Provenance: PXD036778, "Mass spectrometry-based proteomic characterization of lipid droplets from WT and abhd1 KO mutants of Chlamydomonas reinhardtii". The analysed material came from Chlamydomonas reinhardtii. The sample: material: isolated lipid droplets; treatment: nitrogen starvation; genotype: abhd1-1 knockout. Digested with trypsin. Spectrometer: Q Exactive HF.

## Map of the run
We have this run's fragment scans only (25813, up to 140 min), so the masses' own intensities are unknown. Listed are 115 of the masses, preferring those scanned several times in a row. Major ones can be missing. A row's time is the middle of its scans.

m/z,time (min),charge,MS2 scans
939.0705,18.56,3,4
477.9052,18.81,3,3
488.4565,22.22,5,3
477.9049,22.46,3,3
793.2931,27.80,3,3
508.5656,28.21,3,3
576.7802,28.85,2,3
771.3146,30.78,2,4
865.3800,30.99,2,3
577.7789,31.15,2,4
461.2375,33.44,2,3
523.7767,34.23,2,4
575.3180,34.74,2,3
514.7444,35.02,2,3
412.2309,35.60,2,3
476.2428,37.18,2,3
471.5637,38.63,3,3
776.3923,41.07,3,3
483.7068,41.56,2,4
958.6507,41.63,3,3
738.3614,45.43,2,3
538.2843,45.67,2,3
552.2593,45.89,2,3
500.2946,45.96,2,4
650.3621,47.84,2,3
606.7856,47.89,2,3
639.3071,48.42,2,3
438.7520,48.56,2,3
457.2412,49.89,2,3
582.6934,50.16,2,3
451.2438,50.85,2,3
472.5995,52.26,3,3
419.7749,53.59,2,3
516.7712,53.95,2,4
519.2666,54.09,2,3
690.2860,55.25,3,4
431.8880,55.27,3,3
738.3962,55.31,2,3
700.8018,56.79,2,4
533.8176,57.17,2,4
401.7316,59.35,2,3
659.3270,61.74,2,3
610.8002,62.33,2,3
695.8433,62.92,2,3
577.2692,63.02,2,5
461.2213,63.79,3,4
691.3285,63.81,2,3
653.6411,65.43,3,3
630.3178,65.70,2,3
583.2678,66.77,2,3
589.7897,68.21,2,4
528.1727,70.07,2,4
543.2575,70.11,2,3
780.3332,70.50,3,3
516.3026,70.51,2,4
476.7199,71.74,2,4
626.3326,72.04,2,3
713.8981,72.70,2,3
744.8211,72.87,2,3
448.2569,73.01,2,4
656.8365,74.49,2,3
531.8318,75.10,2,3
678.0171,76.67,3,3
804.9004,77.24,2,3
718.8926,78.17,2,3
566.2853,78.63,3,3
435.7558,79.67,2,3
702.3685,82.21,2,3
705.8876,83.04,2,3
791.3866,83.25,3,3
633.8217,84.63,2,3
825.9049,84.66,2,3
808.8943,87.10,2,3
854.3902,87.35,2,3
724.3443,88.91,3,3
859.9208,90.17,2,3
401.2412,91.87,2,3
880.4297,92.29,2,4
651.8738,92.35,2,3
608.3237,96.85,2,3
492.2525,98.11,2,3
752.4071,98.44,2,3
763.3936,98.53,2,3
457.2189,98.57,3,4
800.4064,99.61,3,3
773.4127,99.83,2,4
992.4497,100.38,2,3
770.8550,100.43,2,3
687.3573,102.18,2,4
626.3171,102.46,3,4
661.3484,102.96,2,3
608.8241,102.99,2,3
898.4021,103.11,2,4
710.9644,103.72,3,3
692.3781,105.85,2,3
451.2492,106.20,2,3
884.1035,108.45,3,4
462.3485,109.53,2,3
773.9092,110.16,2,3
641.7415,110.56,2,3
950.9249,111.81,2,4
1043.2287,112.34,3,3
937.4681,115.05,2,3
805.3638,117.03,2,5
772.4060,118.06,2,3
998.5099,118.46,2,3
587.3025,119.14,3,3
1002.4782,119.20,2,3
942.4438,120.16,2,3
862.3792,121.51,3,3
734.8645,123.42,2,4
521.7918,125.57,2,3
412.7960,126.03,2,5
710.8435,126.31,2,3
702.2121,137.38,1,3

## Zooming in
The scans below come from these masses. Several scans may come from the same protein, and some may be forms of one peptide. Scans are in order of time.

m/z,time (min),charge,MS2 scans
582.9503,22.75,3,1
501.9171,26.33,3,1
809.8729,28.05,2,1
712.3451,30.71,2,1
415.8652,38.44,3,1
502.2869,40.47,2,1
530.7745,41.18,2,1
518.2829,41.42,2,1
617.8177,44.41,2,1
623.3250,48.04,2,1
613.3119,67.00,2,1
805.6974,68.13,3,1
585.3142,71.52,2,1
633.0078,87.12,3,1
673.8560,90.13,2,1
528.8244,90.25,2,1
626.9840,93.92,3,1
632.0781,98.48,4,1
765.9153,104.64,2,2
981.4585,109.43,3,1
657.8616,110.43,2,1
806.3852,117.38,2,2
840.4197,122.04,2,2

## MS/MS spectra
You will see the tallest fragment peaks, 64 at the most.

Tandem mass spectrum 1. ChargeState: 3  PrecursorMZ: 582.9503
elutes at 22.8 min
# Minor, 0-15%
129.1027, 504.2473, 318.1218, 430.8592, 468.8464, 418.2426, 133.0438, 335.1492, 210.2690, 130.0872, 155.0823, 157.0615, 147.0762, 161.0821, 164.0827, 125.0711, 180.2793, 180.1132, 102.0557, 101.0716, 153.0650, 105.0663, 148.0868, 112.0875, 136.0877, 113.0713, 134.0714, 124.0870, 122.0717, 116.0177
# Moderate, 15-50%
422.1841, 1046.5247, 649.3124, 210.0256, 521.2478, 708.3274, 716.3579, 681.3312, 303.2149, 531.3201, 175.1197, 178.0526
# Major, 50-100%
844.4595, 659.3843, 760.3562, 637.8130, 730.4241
Likeliest peptide: AGVSSAGGNSDNAGALDRK - high
Peak assignments: 844.4595 [y8+]; 659.3843 [y6+]; 760.3562 [y16++]; 637.8130 [y13++]; 730.4241 [y7+]; 1046.5247 [y10+]; 708.3274 [y15-NH3++]; 303.2149 [y2+]; 531.3201 [y4+]; 129.1027 [y1-H2O+]; 418.2426 [y3+]; 130.0872 [y1-NH3+]; 101.0716 [a2+]; 112.0875 [imm R-NH3]

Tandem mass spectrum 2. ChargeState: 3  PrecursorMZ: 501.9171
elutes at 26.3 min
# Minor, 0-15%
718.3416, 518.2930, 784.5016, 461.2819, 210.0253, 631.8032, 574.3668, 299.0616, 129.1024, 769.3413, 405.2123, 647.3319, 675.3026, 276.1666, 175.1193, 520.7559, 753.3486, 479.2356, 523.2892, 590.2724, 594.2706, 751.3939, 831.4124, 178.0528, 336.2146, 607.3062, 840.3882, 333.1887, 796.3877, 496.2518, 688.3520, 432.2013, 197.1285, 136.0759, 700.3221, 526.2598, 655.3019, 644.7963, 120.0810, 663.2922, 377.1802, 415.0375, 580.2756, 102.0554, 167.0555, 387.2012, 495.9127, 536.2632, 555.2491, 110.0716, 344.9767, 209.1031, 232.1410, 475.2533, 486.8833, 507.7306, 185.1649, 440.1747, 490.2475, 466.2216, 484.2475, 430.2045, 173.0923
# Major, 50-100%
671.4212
Likeliest peptide: AHAAQDSAEVAYAAK selected as M+1 - low
Peak assignments: 129.1024 [y1-H2O+]; 479.2356 [b5+]; 523.2892 [y5+]; 594.2706 [b6+]; 751.3939 [y7+]; 496.2518 [precursor-NH3+++ 13C]; 136.0759 [imm Y]; 663.2922 [b7-H2O+]; 102.0554 [imm E]; 495.9127 [precursor-NH3+++]; 110.0716 [imm H]; 209.1031 [b2+]

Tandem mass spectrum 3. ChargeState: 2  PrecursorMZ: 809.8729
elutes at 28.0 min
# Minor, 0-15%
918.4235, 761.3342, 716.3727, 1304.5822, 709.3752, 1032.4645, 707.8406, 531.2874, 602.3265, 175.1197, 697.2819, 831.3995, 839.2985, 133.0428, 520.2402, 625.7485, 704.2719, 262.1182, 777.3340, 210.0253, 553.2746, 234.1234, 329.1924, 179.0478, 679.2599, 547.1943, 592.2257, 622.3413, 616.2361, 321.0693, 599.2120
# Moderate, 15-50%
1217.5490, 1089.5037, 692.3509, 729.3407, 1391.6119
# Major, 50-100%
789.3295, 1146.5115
Compared with scan 1, the neutral mass is about 128.10 Da lighter. Shifted by that mass: scan 1's y2+ to 175.1197 (y1+ here), y6+ to 531.2874 (y5+ here), y7+ to 602.3265 (y6+ here), y8+ to 716.3727 (y7+ here), y10+ to 918.4235 (y9+ here).
Likeliest peptide: AGVSSAGGNSDNAGALDR - high
Peak assignments: 1146.5115 [y12+]; 1217.5490 [y13+]; 1089.5037 [y11+]; 1391.6119 [y15+]; 918.4235 [y9+]; 716.3727 [y7+]; 1304.5822 [y14+]; 1032.4645 [y10+]; 531.2874 [y5+]; 602.3265 [y6+]; 175.1197 [y1+]; 831.3995 [y8+]

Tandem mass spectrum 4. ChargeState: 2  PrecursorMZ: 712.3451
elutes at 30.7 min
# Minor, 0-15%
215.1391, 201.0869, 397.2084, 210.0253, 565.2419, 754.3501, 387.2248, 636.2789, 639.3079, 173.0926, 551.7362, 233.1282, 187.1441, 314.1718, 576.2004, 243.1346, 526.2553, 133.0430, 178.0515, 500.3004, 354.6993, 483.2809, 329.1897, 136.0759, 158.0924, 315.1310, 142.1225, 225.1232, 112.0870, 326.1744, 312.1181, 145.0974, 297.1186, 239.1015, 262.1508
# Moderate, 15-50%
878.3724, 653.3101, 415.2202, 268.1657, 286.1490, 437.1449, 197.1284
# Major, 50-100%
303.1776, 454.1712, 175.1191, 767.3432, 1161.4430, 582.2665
Likeliest peptide: LTAEIENAKC(triox)QR - fairly high
Peak assignments: 303.1776 [y2+]; 454.1712 [y3+]; 175.1191 [y1+]; 767.3432 [y6+]; 582.2665 [y4+]; 878.3724 [y7-H2O+]; 653.3101 [y5+]; 415.2202 [b4+]; 268.1657 [b3-H2O+]; 286.1490 [y2-NH3+]; 437.1449 [y3-NH3+]; 197.1284 [b2-H2O+]; 215.1391 [b2+]; 201.0869 [int. AE]; 397.2084 [b4-H2O+]; 565.2419 [y4-NH3+]; 387.2248 [a4+]; 636.2789 [y5-NH3+]; 173.0926 [int. TA]; 187.1441 [a2+]; 314.1718 [int. AEI]; 243.1346 [int. EI]; 158.0924 [y1-NH3+]; 315.1310 [int. ENA]; 225.1232 [int. EI-H2O]; 112.0870 [imm R-NH3]; 145.0974 [int. TA-CO]; 297.1186 [int. ENA-H2O]

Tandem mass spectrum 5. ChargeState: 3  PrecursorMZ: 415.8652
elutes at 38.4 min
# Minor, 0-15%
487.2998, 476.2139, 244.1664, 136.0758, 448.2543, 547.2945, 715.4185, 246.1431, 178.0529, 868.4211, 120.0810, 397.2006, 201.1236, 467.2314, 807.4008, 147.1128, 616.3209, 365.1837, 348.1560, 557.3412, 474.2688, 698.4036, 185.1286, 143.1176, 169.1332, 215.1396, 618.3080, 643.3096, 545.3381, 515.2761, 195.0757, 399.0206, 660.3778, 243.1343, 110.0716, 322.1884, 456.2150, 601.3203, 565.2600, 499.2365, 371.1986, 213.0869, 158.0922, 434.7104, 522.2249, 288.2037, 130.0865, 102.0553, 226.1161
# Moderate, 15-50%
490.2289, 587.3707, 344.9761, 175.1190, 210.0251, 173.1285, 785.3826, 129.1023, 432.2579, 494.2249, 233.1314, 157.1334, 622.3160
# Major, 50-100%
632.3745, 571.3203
Likeliest peptide: ALEM(ox)YKEW(diox)K - fairly high
Peak assignments: 785.3826 [y5+]; 129.1023 [y1-H2O+]; 494.2249 [y3+]; 157.1334 [a2+]; 622.3160 [y4+]; 476.2139 [y3-H2O+]; 136.0758 [imm Y]; 868.4211 [y6-CH4SO+]; 147.1128 [y1+]; 365.1837 [y2+]; 348.1560 [y2-NH3+]; 185.1286 [b2+]; 522.2249 [y7-H2O++]; 130.0865 [y1-NH3+]; 102.0553 [imm E]

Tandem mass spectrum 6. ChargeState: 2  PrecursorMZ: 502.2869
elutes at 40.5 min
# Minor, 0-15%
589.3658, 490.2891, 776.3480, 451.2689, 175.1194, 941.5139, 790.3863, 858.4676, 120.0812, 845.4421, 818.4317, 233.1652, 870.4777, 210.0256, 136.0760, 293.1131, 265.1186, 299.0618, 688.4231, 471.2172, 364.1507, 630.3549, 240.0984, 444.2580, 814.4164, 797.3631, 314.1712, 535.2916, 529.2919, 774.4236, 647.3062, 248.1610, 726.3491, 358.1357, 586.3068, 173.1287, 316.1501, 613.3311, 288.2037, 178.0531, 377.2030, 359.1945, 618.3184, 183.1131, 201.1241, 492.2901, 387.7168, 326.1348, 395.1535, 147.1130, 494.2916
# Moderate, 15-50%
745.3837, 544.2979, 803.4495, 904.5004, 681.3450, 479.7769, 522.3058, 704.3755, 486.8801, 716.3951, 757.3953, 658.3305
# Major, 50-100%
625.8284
Likeliest peptide: VTDVVLETK - high
Peak assignments: 803.4495 [y7+]; 904.5004 [y8+]; 490.2891 [y4+]; 688.4231 [y6+]; 248.1610 [y2+]; 173.1287 [a2+]; 316.1501 [b3+]; 377.2030 [y3+]; 359.1945 [y3-H2O+]; 183.1131 [b2-H2O+]; 201.1241 [b2+]; 147.1130 [y1+]

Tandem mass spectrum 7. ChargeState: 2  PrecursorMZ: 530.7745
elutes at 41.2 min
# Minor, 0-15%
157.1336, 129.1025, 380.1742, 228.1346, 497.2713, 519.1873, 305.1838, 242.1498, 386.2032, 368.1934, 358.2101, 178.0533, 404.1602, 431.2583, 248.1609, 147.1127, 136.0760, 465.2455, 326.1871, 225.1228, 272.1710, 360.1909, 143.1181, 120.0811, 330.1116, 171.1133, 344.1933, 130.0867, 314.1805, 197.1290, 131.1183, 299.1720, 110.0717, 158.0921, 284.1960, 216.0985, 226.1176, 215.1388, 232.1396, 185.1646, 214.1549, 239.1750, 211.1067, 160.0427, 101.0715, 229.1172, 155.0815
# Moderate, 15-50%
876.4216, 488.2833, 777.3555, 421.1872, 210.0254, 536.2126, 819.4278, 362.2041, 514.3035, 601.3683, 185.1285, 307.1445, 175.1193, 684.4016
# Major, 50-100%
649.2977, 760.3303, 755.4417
Likeliest peptide: LAVQLDNC(cam)K - high
Peak assignments: 649.2977 [y5+]; 760.3303 [y6-NH3+]; 876.4216 [y7+]; 777.3555 [y6+]; 421.1872 [y3+]; 536.2126 [y4+]; 185.1285 [b2+]; 307.1445 [y2+]; 157.1336 [a2+]; 129.1025 [y1-H2O+]; 380.1742 [y6-H2O++]; 228.1346 [int. VQ]; 519.1873 [y4-NH3+]; 242.1498 [int. QL]; 404.1602 [y3-NH3+]; 147.1127 [y1+]; 143.1181 [int. AV-CO]; 171.1133 [int. AV]; 130.0867 [y1-NH3+]; 299.1720 [int. AVQ]; 284.1960 [b3+]; 214.1549 [int. QL-CO]; 101.0715 [imm Q]; 229.1172 [int. LD]

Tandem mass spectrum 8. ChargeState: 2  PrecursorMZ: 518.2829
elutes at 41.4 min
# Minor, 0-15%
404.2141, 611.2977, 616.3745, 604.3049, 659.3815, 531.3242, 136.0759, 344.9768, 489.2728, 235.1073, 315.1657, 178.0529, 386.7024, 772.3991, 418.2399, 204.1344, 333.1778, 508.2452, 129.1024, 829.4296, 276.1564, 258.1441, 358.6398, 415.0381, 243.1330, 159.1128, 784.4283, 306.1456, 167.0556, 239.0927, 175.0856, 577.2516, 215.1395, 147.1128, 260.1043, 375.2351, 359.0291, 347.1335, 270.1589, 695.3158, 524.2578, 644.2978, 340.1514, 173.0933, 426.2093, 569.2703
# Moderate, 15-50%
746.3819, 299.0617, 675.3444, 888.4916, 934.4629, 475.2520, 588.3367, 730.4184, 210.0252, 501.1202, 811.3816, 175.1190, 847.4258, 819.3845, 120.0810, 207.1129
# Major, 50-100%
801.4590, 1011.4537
Likeliest peptide: AYAAQLGSVR - high
Peak assignments: 801.4590 [y8+]; 675.3444 [b7+]; 730.4184 [y7+]; 175.1190 [y1+]; 207.1129 [a2+]; 659.3815 [y6+]; 531.3242 [y5+]; 136.0759 [imm Y]; 235.1073 [b2+]; 418.2399 [y4+]; 258.1441 [int. LGS]; 784.4283 [y8-NH3+]; 306.1456 [b3+]

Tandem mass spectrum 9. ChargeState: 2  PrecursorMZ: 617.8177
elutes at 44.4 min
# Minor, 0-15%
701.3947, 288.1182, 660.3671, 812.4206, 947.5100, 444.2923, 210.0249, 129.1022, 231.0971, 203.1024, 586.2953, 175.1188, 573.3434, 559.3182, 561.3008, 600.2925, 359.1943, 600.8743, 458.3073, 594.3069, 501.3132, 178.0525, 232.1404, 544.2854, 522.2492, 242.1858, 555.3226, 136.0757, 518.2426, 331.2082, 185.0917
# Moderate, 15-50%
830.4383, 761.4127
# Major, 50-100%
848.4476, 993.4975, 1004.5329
Likeliest peptide: TEGVSTTDIVGR - high
Peak assignments: 848.4476 [y8+]; 1004.5329 [y10+]; 830.4383 [y8-H2O+]; 761.4127 [y7+]; 288.1182 [b3+]; 660.3671 [y6+]; 947.5100 [y9+]; 444.2923 [y4+]; 231.0971 [b2+]; 203.1024 [a2+]; 175.1188 [y1+]; 559.3182 [y5+]; 232.1404 [y2+]; 331.2082 [y3+]

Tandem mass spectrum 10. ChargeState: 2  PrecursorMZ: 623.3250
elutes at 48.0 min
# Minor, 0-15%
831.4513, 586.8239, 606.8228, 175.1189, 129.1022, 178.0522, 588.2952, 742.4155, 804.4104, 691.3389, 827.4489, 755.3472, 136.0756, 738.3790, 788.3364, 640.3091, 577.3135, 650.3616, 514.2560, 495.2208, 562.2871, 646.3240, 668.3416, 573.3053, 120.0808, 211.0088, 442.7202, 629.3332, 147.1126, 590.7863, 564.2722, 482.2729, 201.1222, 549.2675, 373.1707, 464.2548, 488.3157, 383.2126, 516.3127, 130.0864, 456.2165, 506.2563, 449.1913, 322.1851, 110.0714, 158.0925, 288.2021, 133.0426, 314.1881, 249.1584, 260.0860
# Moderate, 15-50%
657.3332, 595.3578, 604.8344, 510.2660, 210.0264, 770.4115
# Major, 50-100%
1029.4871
Likeliest peptide: QRTEAALGSDVV - very low
Peak assignments: 1029.4871 [b10+]; 657.3332 [b6+]; 770.4115 [b7+]; 742.4155 [a7+]; 827.4489 [b8+]; 640.3091 [b6-NH3+]; 629.3332 [a6+]; 373.1707 [int. TEAA]; 506.2563 [b10-H2O++]; 260.0860 [int. GSD]

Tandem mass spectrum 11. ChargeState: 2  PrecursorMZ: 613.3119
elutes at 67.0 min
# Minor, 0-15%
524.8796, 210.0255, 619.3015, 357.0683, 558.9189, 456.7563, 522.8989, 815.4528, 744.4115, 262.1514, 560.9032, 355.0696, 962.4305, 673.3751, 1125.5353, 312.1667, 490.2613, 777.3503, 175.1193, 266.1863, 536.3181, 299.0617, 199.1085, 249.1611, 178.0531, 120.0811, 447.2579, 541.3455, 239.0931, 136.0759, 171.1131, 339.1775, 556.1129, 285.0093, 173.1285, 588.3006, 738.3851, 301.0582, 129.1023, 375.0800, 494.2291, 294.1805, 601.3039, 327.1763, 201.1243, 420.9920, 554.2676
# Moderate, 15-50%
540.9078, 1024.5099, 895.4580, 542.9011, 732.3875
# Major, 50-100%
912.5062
Likeliest peptide: VTEYLELDSR selected as M+1 - high
Peak assignments: 1024.5099 [y8+]; 895.4580 [y7+]; 732.3875 [y6+]; 619.3015 [y5+]; 262.1514 [y2+]; 1125.5353 [y9+]; 490.2613 [y4+]; 175.1193 [y1+]; 136.0759 [imm Y]; 173.1285 [a2+]; 588.3006 [b5-H2O+]; 601.3039 [y5-H2O+]; 201.1243 [b2+]; 554.2676 [y9-H2O++]

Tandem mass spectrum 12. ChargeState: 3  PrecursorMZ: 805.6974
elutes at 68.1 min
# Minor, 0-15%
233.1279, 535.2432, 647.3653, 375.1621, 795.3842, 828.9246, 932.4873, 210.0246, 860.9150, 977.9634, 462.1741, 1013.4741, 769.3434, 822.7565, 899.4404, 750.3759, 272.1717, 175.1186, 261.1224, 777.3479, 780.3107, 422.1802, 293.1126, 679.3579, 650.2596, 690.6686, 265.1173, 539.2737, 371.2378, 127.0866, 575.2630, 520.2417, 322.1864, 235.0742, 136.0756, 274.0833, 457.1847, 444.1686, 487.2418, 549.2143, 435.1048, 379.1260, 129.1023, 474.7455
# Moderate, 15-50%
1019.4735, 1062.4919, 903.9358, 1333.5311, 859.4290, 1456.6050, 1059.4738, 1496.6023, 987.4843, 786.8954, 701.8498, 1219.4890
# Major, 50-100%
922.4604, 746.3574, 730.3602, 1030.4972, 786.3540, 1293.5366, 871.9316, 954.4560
Likeliest peptide: GSM(ox)SETSM(ox)LGPVEEERYEVPR - high
Peak assignments: 922.4604 [y16-CH4SO++]; 730.3602 [y12++]; 1030.4972 [y18-CH4SO++]; 871.9316 [y15-CH4SO++]; 954.4560 [y16++]; 1062.4919 [y18++]; 903.9358 [y15++]; 786.8954 [y13++]; 701.8498 [y11++]; 272.1717 [y2+]; 175.1186 [y1+]; 539.2737 [y8++]; 371.2378 [y3+]; 136.0756 [imm Y]; 274.0833 [b3-H2O+]; 444.1686 [b5-CH4SO+]; 379.1260 [b4+]; 474.7455 [y7++]

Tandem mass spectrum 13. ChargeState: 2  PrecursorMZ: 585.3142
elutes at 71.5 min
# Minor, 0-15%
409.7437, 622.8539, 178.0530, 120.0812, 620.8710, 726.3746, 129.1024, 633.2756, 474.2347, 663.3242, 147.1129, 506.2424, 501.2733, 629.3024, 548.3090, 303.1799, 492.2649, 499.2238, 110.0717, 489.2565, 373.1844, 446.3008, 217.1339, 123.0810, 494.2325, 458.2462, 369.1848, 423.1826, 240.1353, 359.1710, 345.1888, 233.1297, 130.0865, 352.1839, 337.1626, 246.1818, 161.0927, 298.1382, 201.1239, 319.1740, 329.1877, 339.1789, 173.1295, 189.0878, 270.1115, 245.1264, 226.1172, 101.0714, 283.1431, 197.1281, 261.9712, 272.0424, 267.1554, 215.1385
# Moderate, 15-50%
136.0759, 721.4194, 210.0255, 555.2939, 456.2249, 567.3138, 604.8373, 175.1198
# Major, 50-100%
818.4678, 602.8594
Likeliest peptide: TSYPFGATVVK - high
Peak assignments: 136.0759 [imm Y]; 721.4194 [y7+]; 409.7437 [y8++]; 120.0812 [imm F]; 129.1024 [y1-H2O+]; 474.2347 [int. PFGAT]; 147.1129 [y1+]; 446.3008 [y4+]; 130.0865 [y1-NH3+]; 246.1818 [y2+]; 161.0927 [a2+]; 189.0878 [b2+]

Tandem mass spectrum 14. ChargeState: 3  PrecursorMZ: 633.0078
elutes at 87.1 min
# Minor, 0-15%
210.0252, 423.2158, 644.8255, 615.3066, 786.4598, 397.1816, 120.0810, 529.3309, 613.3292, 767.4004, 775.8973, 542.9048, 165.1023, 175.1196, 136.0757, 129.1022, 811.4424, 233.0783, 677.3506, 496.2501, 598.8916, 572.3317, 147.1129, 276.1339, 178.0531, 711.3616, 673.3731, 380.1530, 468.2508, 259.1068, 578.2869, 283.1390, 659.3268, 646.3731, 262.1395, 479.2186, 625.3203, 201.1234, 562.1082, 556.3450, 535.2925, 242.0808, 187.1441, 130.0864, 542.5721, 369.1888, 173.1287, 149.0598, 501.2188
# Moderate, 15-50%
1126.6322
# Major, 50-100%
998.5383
Likeliest peptide: FQPANNVKPDITHIFR - fairly high
Peak assignments: 998.5383 [y8+]; 1126.6322 [y9+]; 786.4598 [y6+]; 397.1816 [int. PANN]; 120.0810 [imm F]; 175.1196 [y1+]; 811.4424 [y14++]; 496.2501 [int. PANNV]; 572.3317 [y4+]; 276.1339 [b2+]; 673.3731 [y5+]; 259.1068 [b2-NH3+]; 283.1390 [int. PAN]

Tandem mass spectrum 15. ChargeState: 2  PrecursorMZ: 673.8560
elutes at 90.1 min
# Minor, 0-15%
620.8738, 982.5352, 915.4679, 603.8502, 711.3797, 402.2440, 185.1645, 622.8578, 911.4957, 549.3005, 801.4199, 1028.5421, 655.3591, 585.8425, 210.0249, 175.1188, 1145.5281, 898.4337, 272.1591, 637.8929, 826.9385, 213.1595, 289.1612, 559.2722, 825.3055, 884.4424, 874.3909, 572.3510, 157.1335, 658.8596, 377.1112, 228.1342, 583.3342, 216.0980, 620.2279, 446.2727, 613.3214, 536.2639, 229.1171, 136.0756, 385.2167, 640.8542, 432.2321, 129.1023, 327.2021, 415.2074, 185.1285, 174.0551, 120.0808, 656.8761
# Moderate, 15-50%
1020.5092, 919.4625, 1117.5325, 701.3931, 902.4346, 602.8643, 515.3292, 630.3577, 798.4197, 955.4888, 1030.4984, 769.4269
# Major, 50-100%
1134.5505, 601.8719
Likeliest peptide: VLNTW(diox)ADIINR - fairly high
Peak assignments: 1134.5505 [y9+]; 1020.5092 [y8+]; 919.4625 [y7+]; 1117.5325 [y9-NH3+]; 701.3931 [y6+]; 902.4346 [y7-NH3+]; 515.3292 [y4+]; 630.3577 [y5+]; 402.2440 [y3+]; 185.1645 [a2+]; 175.1188 [y1+]; 213.1595 [b2+]; 289.1612 [y2+]; 559.2722 [y9-NH3++]; 228.1342 [int. LN]; 216.0980 [int. NT]; 229.1171 [int. DI]; 385.2167 [y3-NH3+]; 327.2021 [b3+]

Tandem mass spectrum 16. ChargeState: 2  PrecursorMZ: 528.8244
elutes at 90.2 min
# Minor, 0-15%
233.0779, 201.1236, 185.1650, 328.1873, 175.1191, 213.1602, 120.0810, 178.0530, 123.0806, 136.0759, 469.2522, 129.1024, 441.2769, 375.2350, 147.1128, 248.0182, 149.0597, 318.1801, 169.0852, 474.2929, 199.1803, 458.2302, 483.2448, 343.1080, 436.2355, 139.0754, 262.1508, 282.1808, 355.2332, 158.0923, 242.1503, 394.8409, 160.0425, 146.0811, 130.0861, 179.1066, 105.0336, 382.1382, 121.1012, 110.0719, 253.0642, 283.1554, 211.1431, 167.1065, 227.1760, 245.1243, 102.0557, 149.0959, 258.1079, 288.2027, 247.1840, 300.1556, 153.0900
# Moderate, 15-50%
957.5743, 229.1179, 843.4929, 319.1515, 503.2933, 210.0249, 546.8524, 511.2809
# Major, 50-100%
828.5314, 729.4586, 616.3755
Likeliest peptide: VEVLLQLSR - high
Peak assignments: 828.5314 [y7+]; 729.4586 [y6+]; 616.3755 [y5+]; 957.5743 [y8+]; 229.1179 [b2+]; 503.2933 [y4+]; 201.1236 [a2+]; 185.1650 [int. VL-CO]; 328.1873 [b3+]; 175.1191 [y1+]; 213.1602 [int. VL]; 375.2350 [y3+]; 199.1803 [int. LL-CO]; 262.1508 [y2+]; 355.2332 [int. LLQ]; 158.0923 [y1-NH3+]; 242.1503 [int. LQ]; 227.1760 [int. LL]; 245.1243 [y2-NH3+]; 102.0557 [imm E]

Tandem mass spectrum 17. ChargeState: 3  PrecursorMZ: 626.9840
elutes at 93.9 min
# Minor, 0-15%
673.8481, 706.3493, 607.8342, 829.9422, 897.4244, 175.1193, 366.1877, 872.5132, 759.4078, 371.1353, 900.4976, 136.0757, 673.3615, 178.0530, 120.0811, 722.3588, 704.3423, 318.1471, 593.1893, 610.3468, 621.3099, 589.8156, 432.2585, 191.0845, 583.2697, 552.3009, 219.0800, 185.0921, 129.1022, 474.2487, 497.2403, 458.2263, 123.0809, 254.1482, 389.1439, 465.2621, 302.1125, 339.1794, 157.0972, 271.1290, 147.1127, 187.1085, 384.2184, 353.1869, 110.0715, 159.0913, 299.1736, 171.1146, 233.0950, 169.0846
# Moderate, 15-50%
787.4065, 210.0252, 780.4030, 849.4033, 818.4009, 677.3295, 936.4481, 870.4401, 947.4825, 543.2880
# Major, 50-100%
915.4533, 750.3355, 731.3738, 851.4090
Likeliest peptide: RM(ox)GLFTELPSPSDVSAR - high
Peak assignments: 915.4533 [y9+]; 731.3738 [y7+]; 851.4090 [b7+]; 787.4065 [b7-CH4SO+]; 818.4009 [y8+]; 175.1193 [y1+]; 366.1877 [y7++]; 900.4976 [b8-CH4SO+]; 120.0811 [imm F]; 722.3588 [b6+]; 318.1471 [int. M(ox)GL]; 432.2585 [y4+]; 583.2697 [int. PSPSDV]; 474.2487 [b4+]; 458.2263 [y9++]

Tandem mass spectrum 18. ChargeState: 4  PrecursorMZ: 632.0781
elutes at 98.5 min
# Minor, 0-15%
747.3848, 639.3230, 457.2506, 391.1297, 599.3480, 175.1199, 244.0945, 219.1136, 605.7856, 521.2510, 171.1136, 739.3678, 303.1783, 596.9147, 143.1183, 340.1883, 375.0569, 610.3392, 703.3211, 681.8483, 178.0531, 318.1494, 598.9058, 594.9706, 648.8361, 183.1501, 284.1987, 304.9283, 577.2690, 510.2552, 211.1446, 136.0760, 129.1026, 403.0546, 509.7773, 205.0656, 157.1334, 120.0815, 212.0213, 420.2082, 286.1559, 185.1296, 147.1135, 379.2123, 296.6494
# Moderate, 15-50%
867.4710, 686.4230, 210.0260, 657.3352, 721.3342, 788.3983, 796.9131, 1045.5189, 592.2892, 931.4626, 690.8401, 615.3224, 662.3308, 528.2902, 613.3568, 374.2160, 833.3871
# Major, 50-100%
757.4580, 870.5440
Likeliest peptide: no confident match

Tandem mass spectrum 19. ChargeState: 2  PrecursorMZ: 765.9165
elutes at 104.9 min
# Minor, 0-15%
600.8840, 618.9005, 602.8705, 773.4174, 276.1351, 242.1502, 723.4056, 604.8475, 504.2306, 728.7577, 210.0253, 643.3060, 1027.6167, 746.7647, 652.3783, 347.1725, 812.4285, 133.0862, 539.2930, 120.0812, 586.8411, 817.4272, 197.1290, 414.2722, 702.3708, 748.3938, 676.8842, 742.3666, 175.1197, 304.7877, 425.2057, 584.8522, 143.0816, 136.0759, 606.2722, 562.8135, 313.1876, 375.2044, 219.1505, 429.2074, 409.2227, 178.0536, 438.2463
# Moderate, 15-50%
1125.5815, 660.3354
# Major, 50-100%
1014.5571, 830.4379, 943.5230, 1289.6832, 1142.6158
Likeliest peptide: AAVFQALGIRPDTTA - high
Peak assignments: 1014.5571 [y10+]; 830.4379 [y8+]; 943.5230 [y9+]; 1289.6832 [y12+]; 1142.6158 [y11+]; 1125.5815 [y11-NH3+]; 660.3354 [y6+]; 773.4174 [y7+]; 276.1351 [int. FQ]; 242.1502 [b3+]; 504.2306 [y5+]; 643.3060 [y6-NH3+]; 1027.6167 [b10+]; 347.1725 [int. FQA]; 812.4285 [y8-H2O+]; 120.0812 [imm F]; 143.0816 [b2+]; 562.8135 [y11-H2O++]; 313.1876 [int. QAL]; 375.2044 [int. VFQ]

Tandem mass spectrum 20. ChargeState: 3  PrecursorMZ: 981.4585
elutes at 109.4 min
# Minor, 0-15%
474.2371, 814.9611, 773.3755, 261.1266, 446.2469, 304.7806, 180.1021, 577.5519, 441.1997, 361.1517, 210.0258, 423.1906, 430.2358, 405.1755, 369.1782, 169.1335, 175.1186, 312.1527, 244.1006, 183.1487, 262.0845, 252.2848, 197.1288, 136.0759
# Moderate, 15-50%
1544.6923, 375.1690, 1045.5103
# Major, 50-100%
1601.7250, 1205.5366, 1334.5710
Likeliest peptide: IM(ox)NVIGEPVDEQGPIEC(cam)SEVW(diox)SIHR - very low
Peak assignments: 1601.7250 [y13+]; 1205.5366 [y9+]; 1334.5710 [y10+]; 1544.6923 [y12+]; 375.1690 [b3+]; 1045.5103 [y8+]; 474.2371 [b4+]; 773.3755 [b7+]; 261.1266 [b2+]; 441.1997 [int. EPVD]; 361.1517 [int. M(ox)NV]; 405.1755 [int. VW(diox)S]; 175.1186 [y1+]; 312.1527 [int. PVD]; 262.0845 [int. M(ox)N]; 197.1288 [b2-CH4SO+]

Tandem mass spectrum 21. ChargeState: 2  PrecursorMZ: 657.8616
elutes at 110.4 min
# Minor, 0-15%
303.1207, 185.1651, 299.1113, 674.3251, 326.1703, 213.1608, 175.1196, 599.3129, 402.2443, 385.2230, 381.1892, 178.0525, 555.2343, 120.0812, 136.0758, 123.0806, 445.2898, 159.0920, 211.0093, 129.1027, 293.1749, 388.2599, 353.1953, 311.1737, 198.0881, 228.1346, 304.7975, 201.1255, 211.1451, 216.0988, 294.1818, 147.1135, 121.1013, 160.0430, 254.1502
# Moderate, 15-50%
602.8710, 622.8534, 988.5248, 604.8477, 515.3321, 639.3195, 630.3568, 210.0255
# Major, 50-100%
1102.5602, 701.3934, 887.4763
Against scan 15, the neutral mass is about 31.99 Da lighter. Recurring here: that scan's b2+, y1+, y3+, y4+, y5+ and y6+. Shifted by that mass: that scan's y7+ to 887.4763, y8+ to 988.5248, y9+ to 1102.5602.
Likeliest peptide: VLNTWADIINR - high
Peak assignments: 1102.5602 [y9+]; 701.3934 [y6+]; 887.4763 [y7+]; 988.5248 [y8+]; 515.3321 [y4+]; 630.3568 [y5+]; 185.1651 [a2+]; 213.1608 [b2+]; 175.1196 [y1+]; 402.2443 [y3+]; 385.2230 [y3-NH3+]; 159.0920 [imm W]; 198.0881 [int. NT-H2O]; 228.1346 [int. LN]; 216.0988 [int. NT]

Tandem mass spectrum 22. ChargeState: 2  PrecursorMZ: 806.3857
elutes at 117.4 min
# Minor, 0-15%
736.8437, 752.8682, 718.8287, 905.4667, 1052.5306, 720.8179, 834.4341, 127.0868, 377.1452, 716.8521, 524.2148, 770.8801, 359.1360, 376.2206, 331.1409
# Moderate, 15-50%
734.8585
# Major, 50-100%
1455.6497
Likeliest peptide: no reliable match

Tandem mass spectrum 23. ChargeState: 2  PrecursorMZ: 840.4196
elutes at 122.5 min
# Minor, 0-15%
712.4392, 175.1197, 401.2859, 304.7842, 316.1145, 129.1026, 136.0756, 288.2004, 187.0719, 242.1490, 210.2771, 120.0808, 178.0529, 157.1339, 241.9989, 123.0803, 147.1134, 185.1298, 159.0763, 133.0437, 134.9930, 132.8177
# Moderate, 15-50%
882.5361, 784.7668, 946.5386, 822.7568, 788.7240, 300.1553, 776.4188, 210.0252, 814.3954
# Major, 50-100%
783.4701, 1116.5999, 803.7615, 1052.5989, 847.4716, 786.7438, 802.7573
Likeliest peptide: LADAESM(ox)VALM(ox)DLLR - high
Peak assignments: 783.4701 [y7-CH4SO+]; 847.4716 [y7+]; 882.5361 [y8-CH4SO+]; 946.5386 [y8+]; 300.1553 [b3+]; 776.4188 [y6+]; 712.4392 [y6-CH4SO+]; 175.1197 [y1+]; 401.2859 [y3+]; 288.2004 [y2+]; 157.1339 [a2+]; 185.1298 [b2+]

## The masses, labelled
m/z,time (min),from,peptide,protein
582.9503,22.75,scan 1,AGVSSAGGNSDNAGALDRK,NAR1.3 (Q6IYG1)
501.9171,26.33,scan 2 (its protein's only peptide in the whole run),AHAAQDSAEVAYAAK selected as M+1 (only a guess),"Uncharacterized protein (A0A2K3E0P2), if the peptide is right (rests on one peptide)"
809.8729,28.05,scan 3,AGVSSAGGNSDNAGALDR,NAR1.3 (Q6IYG1)
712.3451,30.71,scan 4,LTAEIENAKC(triox)QR,-
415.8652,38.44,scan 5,ALEM(ox)YKEW(diox)K,Uncharacterized protein (A0A2K3DD83)
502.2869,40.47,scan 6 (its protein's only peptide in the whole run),VTDVVLETK,Uncharacterized protein (A8J0C2) (rests on one peptide)
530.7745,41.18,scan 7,LAVQLDNC(cam)K,-
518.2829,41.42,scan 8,AYAAQLGSVR,Patatin (A0A2K3DMS3)
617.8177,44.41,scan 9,TEGVSTTDIVGR,ECT
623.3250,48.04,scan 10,QRTEAALGSDVV (only a guess),"NAR1.3 (Q6IYG1), if the peptide is right"
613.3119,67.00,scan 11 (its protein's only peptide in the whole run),VTEYLELDSR selected as M+1,Uncharacterized protein (A8J0C2) (rests on one peptide)
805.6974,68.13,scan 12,GSM(ox)SETSM(ox)LGPVEEERYEVPR,ECT
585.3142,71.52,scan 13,TSYPFGATVVK,NAR1.3 (Q6IYG1)
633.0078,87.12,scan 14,FQPANNVKPDITHIFR,Ribophorin II (A0A2K3DH22)
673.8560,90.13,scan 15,VLNTW(diox)ADIINR,psbA
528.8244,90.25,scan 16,VEVLLQLSR,Uncharacterized protein (A0A2K3D943)
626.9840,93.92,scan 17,RM(ox)GLFTELPSPSDVSAR,ECT
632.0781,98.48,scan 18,no label,-
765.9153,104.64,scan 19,AAVFQALGIRPDTTA,Uncharacterized protein (A0A2K3D943)
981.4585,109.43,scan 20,IM(ox)NVIGEPVDEQGPIEC(cam)SEVW(diox)SIHR (only a guess),"ATP2, if the peptide is right"
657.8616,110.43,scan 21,VLNTWADIINR,psbA
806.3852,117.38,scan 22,no label,-
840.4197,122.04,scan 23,LADAESM(ox)VALM(ox)DLLR,Uncharacterized protein (A8IVJ7)

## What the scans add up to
- Scans 1, 3 and 13: 3 peptides of NAR1.3 (Q6IYG1). These scans cover residues 300-310 and 482-500 of its 561 residues. Scan 10 may belong here too.
- Scans 6 and 11: 2 peptides of Uncharacterized protein (CHLRE_09g394917v5, A8J0C2). These scans cover residues 246-254 and 314-323 of its 383 residues.
- Scans 9, 12 and 17: 3 peptides of ethanolamine-phosphate cytidylyltransferase (ECT, Q84JV7). These scans cover residues 194-205 and 368-405 of its 443 residues.
- Scans 16 and 19: 2 peptides of Uncharacterized protein (CHLRE_10g420000v5, A0A2K3D943). These scans cover residues 53-61 and 165-179 of its 179 residues.